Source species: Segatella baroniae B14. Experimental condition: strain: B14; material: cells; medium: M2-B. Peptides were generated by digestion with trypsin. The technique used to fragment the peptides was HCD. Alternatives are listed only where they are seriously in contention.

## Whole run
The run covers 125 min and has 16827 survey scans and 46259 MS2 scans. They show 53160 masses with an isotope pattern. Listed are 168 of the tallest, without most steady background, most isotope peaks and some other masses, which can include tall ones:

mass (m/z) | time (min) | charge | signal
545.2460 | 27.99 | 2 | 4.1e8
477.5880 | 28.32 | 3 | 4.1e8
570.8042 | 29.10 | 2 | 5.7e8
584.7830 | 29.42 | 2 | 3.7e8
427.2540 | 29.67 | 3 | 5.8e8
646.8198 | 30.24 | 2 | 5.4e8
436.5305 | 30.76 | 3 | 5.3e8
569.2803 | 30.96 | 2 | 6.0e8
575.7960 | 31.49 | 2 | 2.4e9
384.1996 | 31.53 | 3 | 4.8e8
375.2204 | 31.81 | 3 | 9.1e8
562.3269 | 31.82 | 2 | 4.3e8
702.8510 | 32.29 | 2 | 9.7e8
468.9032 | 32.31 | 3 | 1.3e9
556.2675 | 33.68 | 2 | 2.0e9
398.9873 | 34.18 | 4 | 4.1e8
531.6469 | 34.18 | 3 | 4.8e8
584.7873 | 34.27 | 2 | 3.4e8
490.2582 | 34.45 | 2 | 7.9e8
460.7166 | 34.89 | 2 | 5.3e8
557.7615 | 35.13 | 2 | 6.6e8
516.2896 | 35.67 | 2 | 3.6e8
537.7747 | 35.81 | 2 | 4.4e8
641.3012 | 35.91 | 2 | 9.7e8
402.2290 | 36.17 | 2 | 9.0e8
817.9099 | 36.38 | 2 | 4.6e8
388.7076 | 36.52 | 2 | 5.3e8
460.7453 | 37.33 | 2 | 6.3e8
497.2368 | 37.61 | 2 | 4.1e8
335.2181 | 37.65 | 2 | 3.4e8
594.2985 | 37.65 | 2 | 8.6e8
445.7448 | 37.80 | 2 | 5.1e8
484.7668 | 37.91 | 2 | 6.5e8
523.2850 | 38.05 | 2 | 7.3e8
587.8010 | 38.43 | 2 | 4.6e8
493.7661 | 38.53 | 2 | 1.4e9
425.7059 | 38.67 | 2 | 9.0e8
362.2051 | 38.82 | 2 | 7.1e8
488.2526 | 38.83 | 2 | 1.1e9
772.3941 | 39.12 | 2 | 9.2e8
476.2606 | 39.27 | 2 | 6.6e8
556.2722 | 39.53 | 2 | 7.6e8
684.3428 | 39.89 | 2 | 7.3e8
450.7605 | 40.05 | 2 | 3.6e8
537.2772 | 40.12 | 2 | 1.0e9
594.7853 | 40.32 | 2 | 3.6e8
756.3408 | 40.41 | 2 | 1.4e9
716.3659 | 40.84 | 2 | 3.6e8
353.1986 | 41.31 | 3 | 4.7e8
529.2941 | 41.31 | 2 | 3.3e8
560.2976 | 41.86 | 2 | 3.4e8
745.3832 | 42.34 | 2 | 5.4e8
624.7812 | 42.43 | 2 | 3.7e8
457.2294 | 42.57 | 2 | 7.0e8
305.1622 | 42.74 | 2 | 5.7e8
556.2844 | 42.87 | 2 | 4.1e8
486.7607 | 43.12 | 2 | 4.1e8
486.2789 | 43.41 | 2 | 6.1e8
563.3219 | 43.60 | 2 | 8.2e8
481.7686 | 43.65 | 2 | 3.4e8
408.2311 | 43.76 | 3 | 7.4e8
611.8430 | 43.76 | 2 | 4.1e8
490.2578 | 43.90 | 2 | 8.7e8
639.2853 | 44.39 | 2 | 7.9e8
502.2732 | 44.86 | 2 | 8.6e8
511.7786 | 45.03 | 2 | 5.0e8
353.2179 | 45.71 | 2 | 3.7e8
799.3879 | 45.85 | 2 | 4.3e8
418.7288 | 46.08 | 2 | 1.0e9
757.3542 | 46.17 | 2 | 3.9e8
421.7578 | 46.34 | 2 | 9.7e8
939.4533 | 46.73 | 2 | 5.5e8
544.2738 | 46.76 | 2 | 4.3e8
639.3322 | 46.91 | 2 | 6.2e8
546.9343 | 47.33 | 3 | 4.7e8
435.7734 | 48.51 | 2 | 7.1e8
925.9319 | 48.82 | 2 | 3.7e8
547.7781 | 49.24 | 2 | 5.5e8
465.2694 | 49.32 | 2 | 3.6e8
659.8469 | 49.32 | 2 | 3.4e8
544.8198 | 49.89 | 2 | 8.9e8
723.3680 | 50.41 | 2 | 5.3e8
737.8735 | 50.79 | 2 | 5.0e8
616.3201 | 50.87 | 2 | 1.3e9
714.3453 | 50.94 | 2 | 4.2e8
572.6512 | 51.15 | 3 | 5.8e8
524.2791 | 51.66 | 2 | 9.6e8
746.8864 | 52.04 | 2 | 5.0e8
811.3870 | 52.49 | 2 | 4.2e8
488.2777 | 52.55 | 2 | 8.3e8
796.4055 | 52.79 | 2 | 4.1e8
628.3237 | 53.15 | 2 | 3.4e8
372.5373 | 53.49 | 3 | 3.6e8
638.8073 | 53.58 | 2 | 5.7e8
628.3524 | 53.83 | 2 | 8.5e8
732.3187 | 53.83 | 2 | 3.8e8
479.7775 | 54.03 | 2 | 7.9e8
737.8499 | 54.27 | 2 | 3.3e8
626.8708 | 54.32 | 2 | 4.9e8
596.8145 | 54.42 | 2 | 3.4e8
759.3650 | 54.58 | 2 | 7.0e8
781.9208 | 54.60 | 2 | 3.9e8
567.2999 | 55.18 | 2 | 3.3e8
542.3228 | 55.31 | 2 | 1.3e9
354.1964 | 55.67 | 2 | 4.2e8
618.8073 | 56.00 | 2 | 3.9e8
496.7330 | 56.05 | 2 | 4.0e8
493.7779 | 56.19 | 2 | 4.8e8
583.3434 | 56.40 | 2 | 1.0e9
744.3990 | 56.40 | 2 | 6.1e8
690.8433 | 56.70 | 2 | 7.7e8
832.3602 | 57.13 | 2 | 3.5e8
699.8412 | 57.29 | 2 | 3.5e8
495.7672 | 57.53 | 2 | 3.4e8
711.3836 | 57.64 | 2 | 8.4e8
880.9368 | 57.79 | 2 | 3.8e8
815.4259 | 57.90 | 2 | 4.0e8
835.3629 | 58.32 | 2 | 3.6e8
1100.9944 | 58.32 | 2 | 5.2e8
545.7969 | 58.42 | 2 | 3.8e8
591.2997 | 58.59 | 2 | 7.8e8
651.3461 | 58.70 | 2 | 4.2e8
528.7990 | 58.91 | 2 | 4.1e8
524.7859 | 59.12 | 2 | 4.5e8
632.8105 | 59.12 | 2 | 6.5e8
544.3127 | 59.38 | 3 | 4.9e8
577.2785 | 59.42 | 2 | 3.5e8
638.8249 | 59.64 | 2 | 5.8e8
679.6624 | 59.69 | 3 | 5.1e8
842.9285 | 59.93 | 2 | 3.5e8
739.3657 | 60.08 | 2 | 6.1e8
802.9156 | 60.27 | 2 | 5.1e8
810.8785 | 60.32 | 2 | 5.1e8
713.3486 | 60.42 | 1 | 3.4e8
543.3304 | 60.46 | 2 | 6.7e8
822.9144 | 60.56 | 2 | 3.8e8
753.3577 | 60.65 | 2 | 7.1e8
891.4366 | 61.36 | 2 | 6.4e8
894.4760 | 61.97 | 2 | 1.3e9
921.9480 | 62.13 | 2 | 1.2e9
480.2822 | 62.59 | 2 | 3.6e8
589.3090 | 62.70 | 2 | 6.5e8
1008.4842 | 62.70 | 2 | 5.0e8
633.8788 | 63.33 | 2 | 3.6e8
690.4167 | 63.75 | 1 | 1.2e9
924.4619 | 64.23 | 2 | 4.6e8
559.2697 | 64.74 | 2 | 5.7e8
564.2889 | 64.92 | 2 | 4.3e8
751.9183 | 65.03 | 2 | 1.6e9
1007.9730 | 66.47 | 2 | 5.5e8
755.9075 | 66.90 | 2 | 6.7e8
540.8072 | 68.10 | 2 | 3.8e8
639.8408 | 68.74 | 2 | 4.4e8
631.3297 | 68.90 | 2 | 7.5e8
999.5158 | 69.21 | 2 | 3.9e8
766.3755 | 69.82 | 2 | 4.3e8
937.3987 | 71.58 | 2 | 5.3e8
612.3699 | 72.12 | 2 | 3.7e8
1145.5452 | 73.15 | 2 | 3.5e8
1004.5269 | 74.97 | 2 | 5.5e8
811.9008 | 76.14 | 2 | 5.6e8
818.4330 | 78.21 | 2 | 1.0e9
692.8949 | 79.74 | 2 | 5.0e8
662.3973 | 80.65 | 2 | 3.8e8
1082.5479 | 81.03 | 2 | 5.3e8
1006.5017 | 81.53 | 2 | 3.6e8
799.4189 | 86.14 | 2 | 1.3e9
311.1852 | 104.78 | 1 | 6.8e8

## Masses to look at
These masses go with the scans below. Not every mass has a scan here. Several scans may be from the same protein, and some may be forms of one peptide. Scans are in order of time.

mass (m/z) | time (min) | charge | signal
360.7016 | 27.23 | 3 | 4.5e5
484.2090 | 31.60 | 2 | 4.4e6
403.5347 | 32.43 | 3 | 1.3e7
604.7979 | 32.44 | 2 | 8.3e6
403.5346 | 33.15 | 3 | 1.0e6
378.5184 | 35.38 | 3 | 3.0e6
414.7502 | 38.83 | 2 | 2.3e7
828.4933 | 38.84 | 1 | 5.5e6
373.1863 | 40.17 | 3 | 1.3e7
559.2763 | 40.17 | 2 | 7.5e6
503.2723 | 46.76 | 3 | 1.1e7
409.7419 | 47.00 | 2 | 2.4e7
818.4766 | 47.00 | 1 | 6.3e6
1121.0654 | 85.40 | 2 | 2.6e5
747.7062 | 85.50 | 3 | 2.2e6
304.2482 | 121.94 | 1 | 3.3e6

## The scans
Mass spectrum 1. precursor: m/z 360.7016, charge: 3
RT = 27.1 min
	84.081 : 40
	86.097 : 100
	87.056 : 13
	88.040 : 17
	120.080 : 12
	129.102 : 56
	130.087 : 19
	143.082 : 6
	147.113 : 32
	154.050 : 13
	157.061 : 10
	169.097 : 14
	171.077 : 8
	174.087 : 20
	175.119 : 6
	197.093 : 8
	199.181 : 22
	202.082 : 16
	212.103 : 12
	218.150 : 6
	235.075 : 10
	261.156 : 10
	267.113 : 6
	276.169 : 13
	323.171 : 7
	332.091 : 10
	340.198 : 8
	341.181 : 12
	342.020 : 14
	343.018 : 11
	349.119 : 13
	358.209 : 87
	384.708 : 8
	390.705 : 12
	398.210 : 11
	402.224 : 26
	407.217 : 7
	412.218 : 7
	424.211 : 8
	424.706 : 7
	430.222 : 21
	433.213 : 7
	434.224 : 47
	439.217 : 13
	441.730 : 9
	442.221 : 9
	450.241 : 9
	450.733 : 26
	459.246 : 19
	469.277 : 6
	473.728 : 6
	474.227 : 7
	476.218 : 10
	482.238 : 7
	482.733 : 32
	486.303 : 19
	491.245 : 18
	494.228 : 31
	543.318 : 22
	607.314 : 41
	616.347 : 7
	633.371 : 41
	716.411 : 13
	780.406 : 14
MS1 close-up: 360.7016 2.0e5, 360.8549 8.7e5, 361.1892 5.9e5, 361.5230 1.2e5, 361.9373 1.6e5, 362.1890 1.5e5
Best match: unassigned

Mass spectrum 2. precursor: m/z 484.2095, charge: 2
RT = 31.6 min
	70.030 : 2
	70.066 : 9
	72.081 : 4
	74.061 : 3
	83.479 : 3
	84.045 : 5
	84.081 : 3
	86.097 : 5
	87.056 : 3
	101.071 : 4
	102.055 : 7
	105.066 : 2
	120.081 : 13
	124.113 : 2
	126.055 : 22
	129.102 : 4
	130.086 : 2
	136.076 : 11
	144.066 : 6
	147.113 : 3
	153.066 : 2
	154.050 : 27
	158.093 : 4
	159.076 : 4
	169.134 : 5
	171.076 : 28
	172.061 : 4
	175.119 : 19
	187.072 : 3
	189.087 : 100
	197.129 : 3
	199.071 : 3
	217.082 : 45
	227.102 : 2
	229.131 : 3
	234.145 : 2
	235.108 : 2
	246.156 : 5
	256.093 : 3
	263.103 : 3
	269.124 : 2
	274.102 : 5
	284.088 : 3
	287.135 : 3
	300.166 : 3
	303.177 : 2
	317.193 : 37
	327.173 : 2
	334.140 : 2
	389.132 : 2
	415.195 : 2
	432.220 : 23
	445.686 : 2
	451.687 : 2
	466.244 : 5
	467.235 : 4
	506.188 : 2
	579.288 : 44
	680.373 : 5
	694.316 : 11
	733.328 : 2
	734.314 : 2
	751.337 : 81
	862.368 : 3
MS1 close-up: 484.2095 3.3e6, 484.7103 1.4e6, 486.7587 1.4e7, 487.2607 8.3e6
Best match: SEGDFDAAR
Confidence: secure
Annotation: y1 at 175.12; y2 at 246.16; y3 at 317.19; y4 at 432.22; y5 at 579.29; y6 at 694.32; y7 at 751.34; b2 at 217.08; b3 at 274.10; b4 at 389.13; y1-NH3 at 158.09; y2-NH3 at 229.13; y3-NH3 at 300.17; y4-NH3 at 415.20; y7-H2O at 733.33; y7-NH3 at 734.31; y8-H2O at 862.37; b2-H2O at 199.07; b3-H2O at 256.09; a2 at 189.09; internal EG-CO at 159.08; internal EG at 187.07; internal DF-CO at 235.11; internal DF at 263.10; internal FDA at 334.14; immonium E-H2O at 84.05; immonium E at 102.06; immonium F at 120.08

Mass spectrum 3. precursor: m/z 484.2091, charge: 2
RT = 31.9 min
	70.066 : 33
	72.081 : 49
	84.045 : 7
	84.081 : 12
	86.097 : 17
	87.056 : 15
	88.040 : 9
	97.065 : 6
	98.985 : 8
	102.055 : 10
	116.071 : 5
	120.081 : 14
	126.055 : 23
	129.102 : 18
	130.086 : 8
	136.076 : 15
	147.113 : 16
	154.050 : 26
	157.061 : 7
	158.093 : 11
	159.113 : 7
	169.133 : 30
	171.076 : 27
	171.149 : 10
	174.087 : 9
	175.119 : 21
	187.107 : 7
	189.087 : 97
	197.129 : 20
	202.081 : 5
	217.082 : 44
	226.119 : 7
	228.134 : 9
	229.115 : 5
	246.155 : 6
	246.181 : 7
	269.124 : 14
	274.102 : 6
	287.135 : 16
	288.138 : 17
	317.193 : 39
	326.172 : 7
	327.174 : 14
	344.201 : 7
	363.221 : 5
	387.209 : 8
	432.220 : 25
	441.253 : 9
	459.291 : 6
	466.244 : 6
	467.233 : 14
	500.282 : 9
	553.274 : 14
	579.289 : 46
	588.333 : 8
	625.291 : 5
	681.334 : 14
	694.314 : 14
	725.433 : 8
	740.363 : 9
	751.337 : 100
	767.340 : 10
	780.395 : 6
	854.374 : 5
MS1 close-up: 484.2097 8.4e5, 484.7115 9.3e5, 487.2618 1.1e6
Same precursor as scan 2 and at about the same time. Recurring here: scan 2's b3, y1, y2, y3, y4, y5, y6 and y7.
Best match: SEGDFDAAR
Confidence: secure
Annotation: y1 at 175.12; y2 at 246.16; y3 at 317.19; y4 at 432.22; y5 at 579.29; y6 at 694.31; y7 at 751.34; b2 at 217.08; b3 at 274.10; y1-NH3 at 158.09; a2 at 189.09; immonium E-H2O at 84.05; immonium D at 88.04; immonium E at 102.06; immonium F at 120.08

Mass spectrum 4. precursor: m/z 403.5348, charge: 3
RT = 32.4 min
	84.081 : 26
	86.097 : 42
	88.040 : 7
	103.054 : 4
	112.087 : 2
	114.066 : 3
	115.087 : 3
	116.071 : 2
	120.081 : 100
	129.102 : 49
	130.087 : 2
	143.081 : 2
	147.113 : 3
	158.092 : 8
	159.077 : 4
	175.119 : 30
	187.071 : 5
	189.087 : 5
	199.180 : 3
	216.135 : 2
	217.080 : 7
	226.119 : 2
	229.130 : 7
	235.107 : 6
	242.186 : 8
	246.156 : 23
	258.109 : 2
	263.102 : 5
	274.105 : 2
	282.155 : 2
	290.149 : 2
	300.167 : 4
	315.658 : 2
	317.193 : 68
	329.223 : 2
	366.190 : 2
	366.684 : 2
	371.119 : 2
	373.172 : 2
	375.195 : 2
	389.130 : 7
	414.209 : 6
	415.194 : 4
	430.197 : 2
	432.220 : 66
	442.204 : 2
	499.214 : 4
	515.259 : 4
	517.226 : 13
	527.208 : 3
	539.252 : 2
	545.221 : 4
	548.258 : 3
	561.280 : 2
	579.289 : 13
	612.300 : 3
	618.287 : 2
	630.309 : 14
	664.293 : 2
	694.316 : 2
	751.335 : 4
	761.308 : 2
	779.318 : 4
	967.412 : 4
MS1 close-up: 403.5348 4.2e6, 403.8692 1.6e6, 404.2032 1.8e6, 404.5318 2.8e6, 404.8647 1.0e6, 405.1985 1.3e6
Relative to scan 2, this peptide measures about 241.18 Da heavier. The peaks in common include scan 2's y1, y2, y3, y4, y5, y6 and y7. Shifted by that mass: scan 2's b4 to 630.31 (b6 here).
Best match: IKSEGDFDAAR
Confidence: secure
Annotation: y1 at 175.12; y2 at 246.16; y3 at 317.19; y4 at 432.22; y5 at 579.29; y5^2 at 290.15; y6 at 694.32; y7 at 751.34; y9 at 967.41; y10^2 at 548.26; b2 at 242.19; b6 at 630.31; b6^2 at 315.66; y1-NH3 at 158.09; y2-NH3 at 229.13; y3-NH3 at 300.17; y4-H2O at 414.21; y4-NH3 at 415.19; y5-H2O at 561.28; y10-H2O^2 at 539.25; b6-H2O at 612.30; internal AA-CO at 115.09; internal AA at 143.08; internal EG-CO at 159.08; internal EG at 187.07; internal SE-CO at 189.09; internal KS at 216.14; internal SE at 217.08; internal DF-CO at 235.11; internal DAA at 258.11; internal DF at 263.10; internal SEG at 274.11; internal SEGD at 389.13; immonium K-NH3 at 84.08; immonium L/I at 86.10; immonium D at 88.04; immonium R-NH3 at 112.09; immonium F at 120.08

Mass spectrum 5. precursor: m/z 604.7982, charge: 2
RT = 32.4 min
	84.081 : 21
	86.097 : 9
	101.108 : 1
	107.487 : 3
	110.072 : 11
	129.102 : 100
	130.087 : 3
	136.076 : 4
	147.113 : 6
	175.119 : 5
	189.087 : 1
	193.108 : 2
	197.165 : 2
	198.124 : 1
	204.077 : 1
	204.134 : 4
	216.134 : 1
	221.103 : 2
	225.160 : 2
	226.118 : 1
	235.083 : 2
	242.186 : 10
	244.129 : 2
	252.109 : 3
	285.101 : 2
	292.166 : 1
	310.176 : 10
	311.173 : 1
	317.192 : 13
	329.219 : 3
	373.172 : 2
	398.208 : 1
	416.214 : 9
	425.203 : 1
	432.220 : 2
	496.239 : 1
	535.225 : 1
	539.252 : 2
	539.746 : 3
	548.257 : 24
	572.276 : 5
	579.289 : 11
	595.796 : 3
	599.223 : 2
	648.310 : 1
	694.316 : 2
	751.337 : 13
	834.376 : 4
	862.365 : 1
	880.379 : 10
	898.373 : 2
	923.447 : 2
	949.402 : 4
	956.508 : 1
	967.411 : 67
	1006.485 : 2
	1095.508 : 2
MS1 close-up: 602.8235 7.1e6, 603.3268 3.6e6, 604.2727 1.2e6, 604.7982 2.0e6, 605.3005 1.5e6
Same neutral mass as scan 4, at another charge and at about the same time. Shared peaks include that scan's y1, y3, y4, y5, y6, y7, y9 and y10^2.
Best match: IKSEGDFDAAR
Confidence: secure
Annotation: y1 at 175.12; y3 at 317.19; y4 at 432.22; y5 at 579.29; y6 at 694.32; y7 at 751.34; y8 at 880.38; y9 at 967.41; y10 at 1095.51; y10^2 at 548.26; b2 at 242.19; b3 at 329.22; y8-H2O at 862.37; y9-H2O at 949.40; y10-H2O^2 at 539.25; y10-NH3^2 at 539.75; b2-NH3 at 225.16; p-H2O^2 at 595.80; internal KS-H2O at 198.12; internal KS at 216.13; immonium K-NH3 at 84.08; immonium L/I at 86.10; immonium K at 101.11

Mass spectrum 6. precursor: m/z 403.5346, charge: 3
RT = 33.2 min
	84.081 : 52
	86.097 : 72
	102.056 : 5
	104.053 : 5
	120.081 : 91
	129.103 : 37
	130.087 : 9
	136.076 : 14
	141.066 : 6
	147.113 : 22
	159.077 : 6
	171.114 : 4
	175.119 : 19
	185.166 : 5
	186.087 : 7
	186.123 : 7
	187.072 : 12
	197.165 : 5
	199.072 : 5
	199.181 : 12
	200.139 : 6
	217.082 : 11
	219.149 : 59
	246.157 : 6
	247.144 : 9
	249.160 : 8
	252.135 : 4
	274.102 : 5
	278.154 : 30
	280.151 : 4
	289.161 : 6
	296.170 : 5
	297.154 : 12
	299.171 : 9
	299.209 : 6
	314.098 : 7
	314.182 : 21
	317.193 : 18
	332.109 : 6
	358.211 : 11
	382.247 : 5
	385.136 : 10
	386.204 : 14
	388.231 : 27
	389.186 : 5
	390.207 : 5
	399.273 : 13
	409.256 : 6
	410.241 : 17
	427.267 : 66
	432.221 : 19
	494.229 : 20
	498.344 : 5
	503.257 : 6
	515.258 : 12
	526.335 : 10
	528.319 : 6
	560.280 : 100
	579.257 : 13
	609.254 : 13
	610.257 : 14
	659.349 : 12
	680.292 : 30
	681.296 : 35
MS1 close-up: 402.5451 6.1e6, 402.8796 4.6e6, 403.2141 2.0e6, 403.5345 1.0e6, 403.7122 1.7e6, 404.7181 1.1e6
Same neutral mass as scan 5, at another charge. The peaks in common include scan 5's y1, y3 and y4.
Best match: IKSEGDFDAAR
Confidence: probable
Annotation: y1 at 175.12; y2 at 246.16; y3 at 317.19; y4 at 432.22; internal SEG at 274.10; immonium K-NH3 at 84.08; immonium L/I at 86.10; immonium E at 102.06; immonium F at 120.08
Probably mixed in: KGQLVADSEMK (3+), giving y1 at 147.11; b2 at 186.12; y2 at 278.15; b3 at 314.18; b4 at 427.27; y4 at 494.23; b5 at 526.34; y5 at 609.25; y6 at 680.29

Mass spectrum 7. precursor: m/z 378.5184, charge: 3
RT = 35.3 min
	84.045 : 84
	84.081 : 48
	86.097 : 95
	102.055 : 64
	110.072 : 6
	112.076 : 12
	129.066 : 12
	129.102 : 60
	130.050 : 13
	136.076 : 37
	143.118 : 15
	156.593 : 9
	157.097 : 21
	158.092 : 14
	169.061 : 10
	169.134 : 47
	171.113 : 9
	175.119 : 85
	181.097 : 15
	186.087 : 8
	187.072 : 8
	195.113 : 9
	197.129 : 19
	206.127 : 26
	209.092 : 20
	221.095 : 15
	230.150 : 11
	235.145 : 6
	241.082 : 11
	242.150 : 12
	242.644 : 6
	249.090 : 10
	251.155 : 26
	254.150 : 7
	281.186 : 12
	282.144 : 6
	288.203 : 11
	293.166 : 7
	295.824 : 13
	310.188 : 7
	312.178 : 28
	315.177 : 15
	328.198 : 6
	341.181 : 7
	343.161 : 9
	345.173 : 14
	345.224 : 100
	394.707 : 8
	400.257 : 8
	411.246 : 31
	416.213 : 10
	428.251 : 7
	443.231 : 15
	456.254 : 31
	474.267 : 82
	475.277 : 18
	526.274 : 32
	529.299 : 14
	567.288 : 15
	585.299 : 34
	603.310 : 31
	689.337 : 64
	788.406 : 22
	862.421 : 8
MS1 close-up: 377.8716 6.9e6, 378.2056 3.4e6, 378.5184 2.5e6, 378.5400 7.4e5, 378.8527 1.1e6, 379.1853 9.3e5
Best match: M[+15.9949]TPVYDVHR
Confidence: secure
Annotation: y1 at 175.12; y2 at 312.18; y2^2 at 156.59; y3 at 411.25; y3^2 at 206.13; y4 at 526.27; y5 at 689.34; y5^2 at 345.17; y6 at 788.41; y6^2 at 394.71; y7^2 at 443.23; y7^3 at 295.82; b2 at 249.09; y1-NH3 at 158.09; b3-CH4SO at 282.14; a2 at 221.10; immonium H at 110.07; immonium Y at 136.08
Probably mixed in: TKEGLEEGLR (3+), giving b2 at 230.15; y2 at 288.20; y3 at 345.22; b4 at 416.21; y4 at 474.27; b5 at 529.30; y5 at 603.31

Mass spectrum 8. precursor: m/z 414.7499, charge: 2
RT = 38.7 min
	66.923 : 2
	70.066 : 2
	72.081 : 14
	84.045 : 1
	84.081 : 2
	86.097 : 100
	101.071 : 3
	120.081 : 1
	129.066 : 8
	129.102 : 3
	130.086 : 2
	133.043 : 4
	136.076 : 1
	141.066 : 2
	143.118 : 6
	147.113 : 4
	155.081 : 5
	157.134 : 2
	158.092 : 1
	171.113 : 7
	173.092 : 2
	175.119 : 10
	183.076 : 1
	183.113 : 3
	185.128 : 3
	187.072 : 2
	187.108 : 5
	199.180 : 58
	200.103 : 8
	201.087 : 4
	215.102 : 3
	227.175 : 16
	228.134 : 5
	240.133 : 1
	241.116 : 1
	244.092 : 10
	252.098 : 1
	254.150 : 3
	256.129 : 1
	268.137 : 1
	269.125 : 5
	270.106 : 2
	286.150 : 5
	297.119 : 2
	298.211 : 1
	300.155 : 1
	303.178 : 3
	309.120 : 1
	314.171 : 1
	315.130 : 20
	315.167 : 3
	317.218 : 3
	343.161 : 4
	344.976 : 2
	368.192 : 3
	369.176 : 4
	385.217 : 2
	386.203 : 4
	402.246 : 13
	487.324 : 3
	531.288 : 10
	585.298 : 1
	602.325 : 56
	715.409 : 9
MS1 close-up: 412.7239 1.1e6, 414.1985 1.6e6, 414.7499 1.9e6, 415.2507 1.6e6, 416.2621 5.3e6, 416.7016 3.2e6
Best match: LLAEVQR
Confidence: secure
Annotation: y1 at 175.12; y2 at 303.18; y3 at 402.25; y4 at 531.29; y5 at 602.33; y6 at 715.41; b2 at 227.18; b3 at 298.21; y1-NH3 at 158.09; y2-NH3 at 286.15; y3-NH3 at 385.22; y5-NH3 at 585.30; a2 at 199.18; internal LA-CO at 157.13; internal AE-CO at 173.09; internal AE-H2O at 183.08; internal LA at 185.13; internal AE at 201.09; internal VQ at 228.13; internal AEV at 300.16; internal LAE at 314.17; immonium V at 72.08; immonium E-H2O at 84.05; immonium L/I at 86.10; immonium Q at 101.07

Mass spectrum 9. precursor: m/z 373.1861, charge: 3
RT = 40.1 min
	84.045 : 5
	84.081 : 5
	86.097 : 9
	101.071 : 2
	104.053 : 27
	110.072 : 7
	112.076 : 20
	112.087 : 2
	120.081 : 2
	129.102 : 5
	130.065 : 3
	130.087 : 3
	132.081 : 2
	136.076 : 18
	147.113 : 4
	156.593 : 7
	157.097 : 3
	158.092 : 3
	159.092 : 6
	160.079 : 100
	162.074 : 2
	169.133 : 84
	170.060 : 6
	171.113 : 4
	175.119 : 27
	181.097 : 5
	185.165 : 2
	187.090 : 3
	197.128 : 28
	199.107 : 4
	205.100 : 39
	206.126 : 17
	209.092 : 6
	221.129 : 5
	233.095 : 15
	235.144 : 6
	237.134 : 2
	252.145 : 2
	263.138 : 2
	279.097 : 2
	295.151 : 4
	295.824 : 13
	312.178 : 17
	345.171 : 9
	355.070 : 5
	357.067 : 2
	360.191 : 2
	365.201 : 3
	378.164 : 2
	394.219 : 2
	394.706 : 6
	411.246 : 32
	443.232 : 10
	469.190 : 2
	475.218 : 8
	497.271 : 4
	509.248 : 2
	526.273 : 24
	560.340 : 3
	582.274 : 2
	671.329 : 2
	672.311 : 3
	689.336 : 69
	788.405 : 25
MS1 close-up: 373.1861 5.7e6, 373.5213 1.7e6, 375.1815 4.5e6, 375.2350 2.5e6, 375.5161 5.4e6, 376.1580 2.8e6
Relative to scan 7, this peptide measures about 16.00 Da lighter. Recurring here: that scan's y3^2, y4, y5, y5^2, y6, y6^2, y7^2 and y7^3. Moved by the same mass: that scan's b2 to 233.10.
Best match: MTPVYDVHR
Confidence: secure
Annotation: y1 at 175.12; y2 at 312.18; y2^2 at 156.59; y3 at 411.25; y3^2 at 206.13; y4 at 526.27; y5 at 689.34; y5^2 at 345.17; y6 at 788.41; y6^2 at 394.71; y7^2 at 443.23; y7^3 at 295.82; b2 at 233.10; y1-NH3 at 158.09; y2-NH3 at 295.15; y3-NH3 at 394.22; y4-NH3 at 509.25; y5-H2O at 671.33; y5-NH3 at 672.31; a2 at 205.10; internal PV-CO at 169.13; internal TP-CO at 171.11; internal TP-H2O at 181.10; internal PV at 197.13; internal TP at 199.11; internal VY-CO at 235.14; internal VH at 237.13; internal VY at 263.14; internal YD at 279.10; internal PVY at 360.19; internal VYD at 378.16; internal PVYD at 475.22; immonium M at 104.05; immonium H at 110.07; immonium R-NH3 at 112.09; immonium Y at 136.08

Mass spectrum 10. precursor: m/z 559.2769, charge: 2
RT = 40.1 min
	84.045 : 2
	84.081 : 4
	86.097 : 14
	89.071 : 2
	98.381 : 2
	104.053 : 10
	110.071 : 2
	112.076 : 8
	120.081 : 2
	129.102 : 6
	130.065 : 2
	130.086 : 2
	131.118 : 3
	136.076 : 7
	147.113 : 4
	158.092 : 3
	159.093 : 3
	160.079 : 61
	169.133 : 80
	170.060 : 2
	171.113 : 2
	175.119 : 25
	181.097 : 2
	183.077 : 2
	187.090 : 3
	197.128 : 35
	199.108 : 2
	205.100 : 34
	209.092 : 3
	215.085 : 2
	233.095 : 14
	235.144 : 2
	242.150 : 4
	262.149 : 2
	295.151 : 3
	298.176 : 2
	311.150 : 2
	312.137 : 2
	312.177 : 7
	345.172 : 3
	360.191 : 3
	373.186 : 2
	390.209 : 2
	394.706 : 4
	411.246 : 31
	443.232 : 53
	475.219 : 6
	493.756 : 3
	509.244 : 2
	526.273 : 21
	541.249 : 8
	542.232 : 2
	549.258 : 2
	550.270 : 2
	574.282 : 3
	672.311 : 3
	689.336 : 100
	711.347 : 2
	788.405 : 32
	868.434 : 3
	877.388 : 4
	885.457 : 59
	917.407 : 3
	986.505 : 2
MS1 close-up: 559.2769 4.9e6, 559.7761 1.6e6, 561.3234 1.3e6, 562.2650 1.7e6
The same neutral mass as scan 9, at another charge and at about the same time. The peaks in common include that scan's y2, y3, y4, y5, y5^2, y6, y6^2 and y7^2.
Best match: MTPVYDVHR
Confidence: secure
Annotation: y1 at 175.12; y2 at 312.18; y3 at 411.25; y4 at 526.27; y5 at 689.34; y5^2 at 345.17; y6 at 788.41; y6^2 at 394.71; y7 at 885.46; y7^2 at 443.23; y8 at 986.51; y8^2 at 493.76; b2 at 233.10; y1-NH3 at 158.09; y2-NH3 at 295.15; y4-NH3 at 509.24; y5-NH3 at 672.31; y7-NH3 at 868.43; b2-H2O at 215.09; b3-H2O at 312.14; a2 at 205.10; p-H2O^2 at 550.27; internal PV-CO at 169.13; internal TP-CO at 171.11; internal TP-H2O at 181.10; internal PV at 197.13; internal TP at 199.11; internal TPV at 298.18; internal PVY at 360.19; internal PVYD at 475.22; internal PVYDVH at 711.35; immonium M at 104.05; immonium H at 110.07; immonium Y at 136.08

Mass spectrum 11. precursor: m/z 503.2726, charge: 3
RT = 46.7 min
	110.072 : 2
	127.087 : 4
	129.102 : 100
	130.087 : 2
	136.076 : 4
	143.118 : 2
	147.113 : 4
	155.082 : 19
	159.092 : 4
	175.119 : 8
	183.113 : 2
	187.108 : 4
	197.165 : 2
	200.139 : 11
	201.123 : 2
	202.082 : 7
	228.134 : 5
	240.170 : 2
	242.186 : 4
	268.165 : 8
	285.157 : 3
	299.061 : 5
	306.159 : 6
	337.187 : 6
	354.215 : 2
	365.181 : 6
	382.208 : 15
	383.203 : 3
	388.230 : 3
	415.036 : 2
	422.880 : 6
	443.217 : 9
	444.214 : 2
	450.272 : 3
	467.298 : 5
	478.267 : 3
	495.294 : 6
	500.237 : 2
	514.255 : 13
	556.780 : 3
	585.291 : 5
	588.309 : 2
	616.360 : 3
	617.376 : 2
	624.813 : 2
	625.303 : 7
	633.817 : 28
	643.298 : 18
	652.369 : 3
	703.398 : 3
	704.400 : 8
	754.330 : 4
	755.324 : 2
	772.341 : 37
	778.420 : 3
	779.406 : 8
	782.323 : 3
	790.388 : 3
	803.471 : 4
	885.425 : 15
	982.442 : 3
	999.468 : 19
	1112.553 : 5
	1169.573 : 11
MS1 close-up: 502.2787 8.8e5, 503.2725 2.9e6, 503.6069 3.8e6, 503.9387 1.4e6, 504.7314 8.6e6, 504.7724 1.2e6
Best match: IKPGLNIEEAHMR
Confidence: secure
Annotation: y1 at 175.12; y2 at 306.16; y3 at 443.22; y4 at 514.26; y5 at 643.30; y6 at 772.34; y7 at 885.43; y8 at 999.47; y8^2 at 500.24; y9 at 1112.55; y9^2 at 556.78; y10 at 1169.57; y10^2 at 585.29; y11^2 at 633.82; y11^3 at 422.88; b2 at 242.19; y6-H2O at 754.33; y8-NH3 at 982.44; y11-H2O^2 at 624.81; y11-NH3^2 at 625.30; internal PG-CO at 127.09; internal PG at 155.08; internal LN-CO at 200.14; internal LN at 228.13; internal PGL at 268.17; internal GLN at 285.16; internal PGLN at 382.21; internal PGLNI at 495.29; immonium H at 110.07

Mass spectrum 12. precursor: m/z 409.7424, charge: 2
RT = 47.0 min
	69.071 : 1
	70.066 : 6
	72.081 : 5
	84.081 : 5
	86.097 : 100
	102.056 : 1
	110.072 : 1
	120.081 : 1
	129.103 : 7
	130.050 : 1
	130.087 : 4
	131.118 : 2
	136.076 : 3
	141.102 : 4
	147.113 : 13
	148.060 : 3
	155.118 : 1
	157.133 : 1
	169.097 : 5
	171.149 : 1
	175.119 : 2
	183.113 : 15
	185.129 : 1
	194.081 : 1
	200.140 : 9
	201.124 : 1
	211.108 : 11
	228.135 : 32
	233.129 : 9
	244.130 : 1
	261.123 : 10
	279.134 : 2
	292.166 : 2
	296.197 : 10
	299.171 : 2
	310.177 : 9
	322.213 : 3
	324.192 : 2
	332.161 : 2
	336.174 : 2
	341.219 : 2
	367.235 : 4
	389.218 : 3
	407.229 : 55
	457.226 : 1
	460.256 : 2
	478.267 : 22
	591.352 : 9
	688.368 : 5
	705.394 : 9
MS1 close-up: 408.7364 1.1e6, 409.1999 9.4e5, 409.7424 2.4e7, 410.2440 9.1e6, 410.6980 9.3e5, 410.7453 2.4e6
Best match: LNIAPYK
Confidence: secure
Annotation: y1 at 147.11; y2 at 310.18; y3 at 407.23; y4 at 478.27; y5 at 591.35; y6 at 705.39; b2 at 228.14; b3 at 341.22; y1-H2O at 129.10; y1-NH3 at 130.09; y2-H2O at 292.17; y3-H2O at 389.22; y4-H2O at 460.26; y6-NH3 at 688.37; b2-NH3 at 211.11; b3-NH3 at 324.19; a2 at 200.14; internal AP-CO at 141.10; internal IA-CO at 157.13; internal AP at 169.10; internal IA at 185.13; internal PY-CO at 233.13; internal PY at 261.12; internal NIA at 299.17; internal APY at 332.16; immonium P at 70.07; immonium K-NH3 at 84.08; immonium L/I at 86.10; immonium Y at 136.08

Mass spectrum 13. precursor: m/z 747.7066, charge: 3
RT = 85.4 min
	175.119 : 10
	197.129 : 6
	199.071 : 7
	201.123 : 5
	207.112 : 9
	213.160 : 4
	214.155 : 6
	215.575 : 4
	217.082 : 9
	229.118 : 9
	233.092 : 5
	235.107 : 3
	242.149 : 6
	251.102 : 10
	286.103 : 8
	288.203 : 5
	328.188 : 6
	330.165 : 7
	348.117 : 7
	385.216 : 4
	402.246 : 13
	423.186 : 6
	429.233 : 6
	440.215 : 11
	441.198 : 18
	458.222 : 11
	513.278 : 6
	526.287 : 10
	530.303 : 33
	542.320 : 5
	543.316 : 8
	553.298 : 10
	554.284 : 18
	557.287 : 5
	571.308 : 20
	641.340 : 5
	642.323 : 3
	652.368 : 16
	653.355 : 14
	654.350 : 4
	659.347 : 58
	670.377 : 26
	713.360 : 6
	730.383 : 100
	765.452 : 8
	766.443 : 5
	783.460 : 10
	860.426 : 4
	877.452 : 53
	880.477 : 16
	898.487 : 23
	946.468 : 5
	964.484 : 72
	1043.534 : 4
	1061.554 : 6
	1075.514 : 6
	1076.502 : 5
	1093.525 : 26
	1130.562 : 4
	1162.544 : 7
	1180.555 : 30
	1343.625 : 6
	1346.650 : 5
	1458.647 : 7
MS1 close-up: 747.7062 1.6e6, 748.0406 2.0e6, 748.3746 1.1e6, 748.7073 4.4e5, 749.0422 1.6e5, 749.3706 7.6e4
Best match: QLTDIVLDYSESFAEQNLR
Confidence: secure
Annotation: y1 at 175.12; y2 at 288.20; y3 at 402.25; y4 at 530.30; y5 at 659.35; y6 at 730.38; y7 at 877.45; y8 at 964.48; y9 at 1093.53; y10 at 1180.56; y11 at 1343.63; y12 at 1458.65; b2 at 242.15; b4 at 458.22; b5 at 571.31; b6 at 670.38; b7 at 783.46; b8 at 898.49; b9 at 1061.55; y3-NH3 at 385.22; y4-NH3 at 513.28; y5-H2O at 641.34; y5-NH3 at 642.32; y6-NH3 at 713.36; y7-NH3 at 860.43; y8-H2O at 946.47; y9-H2O at 1075.51; y9-NH3 at 1076.50; y10-H2O at 1162.54; b4-H2O at 440.22; b4-NH3 at 441.20; b5-H2O at 553.30; b5-NH3 at 554.28; b6-H2O at 652.37; b6-NH3 at 653.36; b7-H2O at 765.45; b8-H2O at 880.48; b9-H2O at 1043.53; b10-H2O at 1130.56; b12-H2O at 1346.65; a2 at 214.16; a5 at 543.32; internal TD-H2O at 199.07; internal DI-CO at 201.12; internal SF-CO at 207.11; internal IV at 213.16; internal TD at 217.08; internal DI at 229.12; internal YS-H2O at 233.09; internal SF at 235.11; internal YS at 251.10; internal DIV at 328.19; internal LTD at 330.17; internal TDIV at 429.23

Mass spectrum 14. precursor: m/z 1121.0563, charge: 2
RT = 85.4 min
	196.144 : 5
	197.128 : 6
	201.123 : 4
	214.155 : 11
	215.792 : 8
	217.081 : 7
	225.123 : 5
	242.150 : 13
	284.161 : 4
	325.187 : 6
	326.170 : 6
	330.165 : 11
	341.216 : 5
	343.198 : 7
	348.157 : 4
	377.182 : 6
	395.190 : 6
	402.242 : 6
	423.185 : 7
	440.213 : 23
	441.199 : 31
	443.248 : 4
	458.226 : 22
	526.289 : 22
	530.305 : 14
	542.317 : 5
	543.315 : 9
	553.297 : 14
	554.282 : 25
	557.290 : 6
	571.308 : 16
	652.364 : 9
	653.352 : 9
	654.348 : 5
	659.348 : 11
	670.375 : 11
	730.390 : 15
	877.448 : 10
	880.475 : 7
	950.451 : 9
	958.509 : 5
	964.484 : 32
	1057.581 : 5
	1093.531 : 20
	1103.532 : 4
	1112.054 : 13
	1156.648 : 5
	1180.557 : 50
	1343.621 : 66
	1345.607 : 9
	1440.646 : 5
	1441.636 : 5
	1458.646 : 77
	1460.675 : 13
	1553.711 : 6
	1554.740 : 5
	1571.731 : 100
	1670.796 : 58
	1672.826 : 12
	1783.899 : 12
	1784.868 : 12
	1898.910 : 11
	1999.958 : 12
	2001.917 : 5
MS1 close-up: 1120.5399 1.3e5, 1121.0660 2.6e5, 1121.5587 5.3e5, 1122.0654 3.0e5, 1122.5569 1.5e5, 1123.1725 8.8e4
The same neutral mass as scan 13, in a different charge state and at about the same time. The peaks in common include that scan's y5, y6, y7, y8, y9, y10, y11 and y12.
Best match: QLTDIVLDYSESFAEQNLR
Confidence: secure
Annotation: y3 at 402.24; y4 at 530.31; y5 at 659.35; y6 at 730.39; y7 at 877.45; y8 at 964.48; y9 at 1093.53; y10 at 1180.56; y11 at 1343.62; y12 at 1458.65; y13 at 1571.73; y14 at 1670.80; y15 at 1783.90; y16 at 1898.91; y17 at 1999.96; b2 at 242.15; b3 at 343.20; b4 at 458.23; b5 at 571.31; b6 at 670.38; y12-H2O at 1440.65; y12-NH3 at 1441.64; y13-H2O at 1553.71; b2-NH3 at 225.12; b3-H2O at 325.19; b3-NH3 at 326.17; b4-H2O at 440.21; b4-NH3 at 441.20; b5-H2O at 553.30; b5-NH3 at 554.28; b6-H2O at 652.36; b6-NH3 at 653.35; b8-H2O at 880.48; a2 at 214.16; a5 at 543.32; p-H2O^2 at 1112.05; internal TD at 217.08; internal LTD at 330.17; internal FAE at 348.16; internal LTDI at 443.25

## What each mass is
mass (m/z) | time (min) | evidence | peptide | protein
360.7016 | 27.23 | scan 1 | not assigned | -
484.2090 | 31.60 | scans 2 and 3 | SEGDFDAAR | Peptidase family M49 (D8DXT4)
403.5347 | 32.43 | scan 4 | IKSEGDFDAAR | Peptidase family M49 (D8DXT4)
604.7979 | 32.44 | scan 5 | IKSEGDFDAAR | Peptidase family M49 (D8DXT4)
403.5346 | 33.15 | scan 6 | IKSEGDFDAAR | Peptidase family M49 (D8DXT4)
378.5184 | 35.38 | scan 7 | M[+15.9949]TPVYDVHR | Peptidase family M49 (D8DXT4)
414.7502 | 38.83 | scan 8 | LLAEVQR | Peptidase family M49 (D8DXT4)
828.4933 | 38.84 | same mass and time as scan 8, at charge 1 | LLAEVQR | Peptidase family M49 (D8DXT4)
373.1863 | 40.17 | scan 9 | MTPVYDVHR | Peptidase family M49 (D8DXT4)
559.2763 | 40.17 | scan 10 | MTPVYDVHR | Peptidase family M49 (D8DXT4)
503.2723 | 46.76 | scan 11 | IKPGLNIEEAHMR | Peptidase family M49 (D8DXT4)
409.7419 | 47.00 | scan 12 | LNIAPYK | Peptidase family M49 (D8DXT4)
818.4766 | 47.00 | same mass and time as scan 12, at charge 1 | LNIAPYK | Peptidase family M49 (D8DXT4)
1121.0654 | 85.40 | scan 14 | QLTDIVLDYSESFAEQNLR | Peptidase family M49 (D8DXT4)
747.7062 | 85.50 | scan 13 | QLTDIVLDYSESFAEQNLR | Peptidase family M49 (D8DXT4)
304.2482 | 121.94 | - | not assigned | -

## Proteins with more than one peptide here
- Scans 2, 3, 4, 5, 6, 7, 8, 9, 10, 11, 12, 13 and 14: 7 peptides of Peptidase family M49 (PBR_0117, D8DXT4, Segatella baroniae). These scans cover residues 507-519, 562-579, 604-610 and 617-644 of its 652 residues.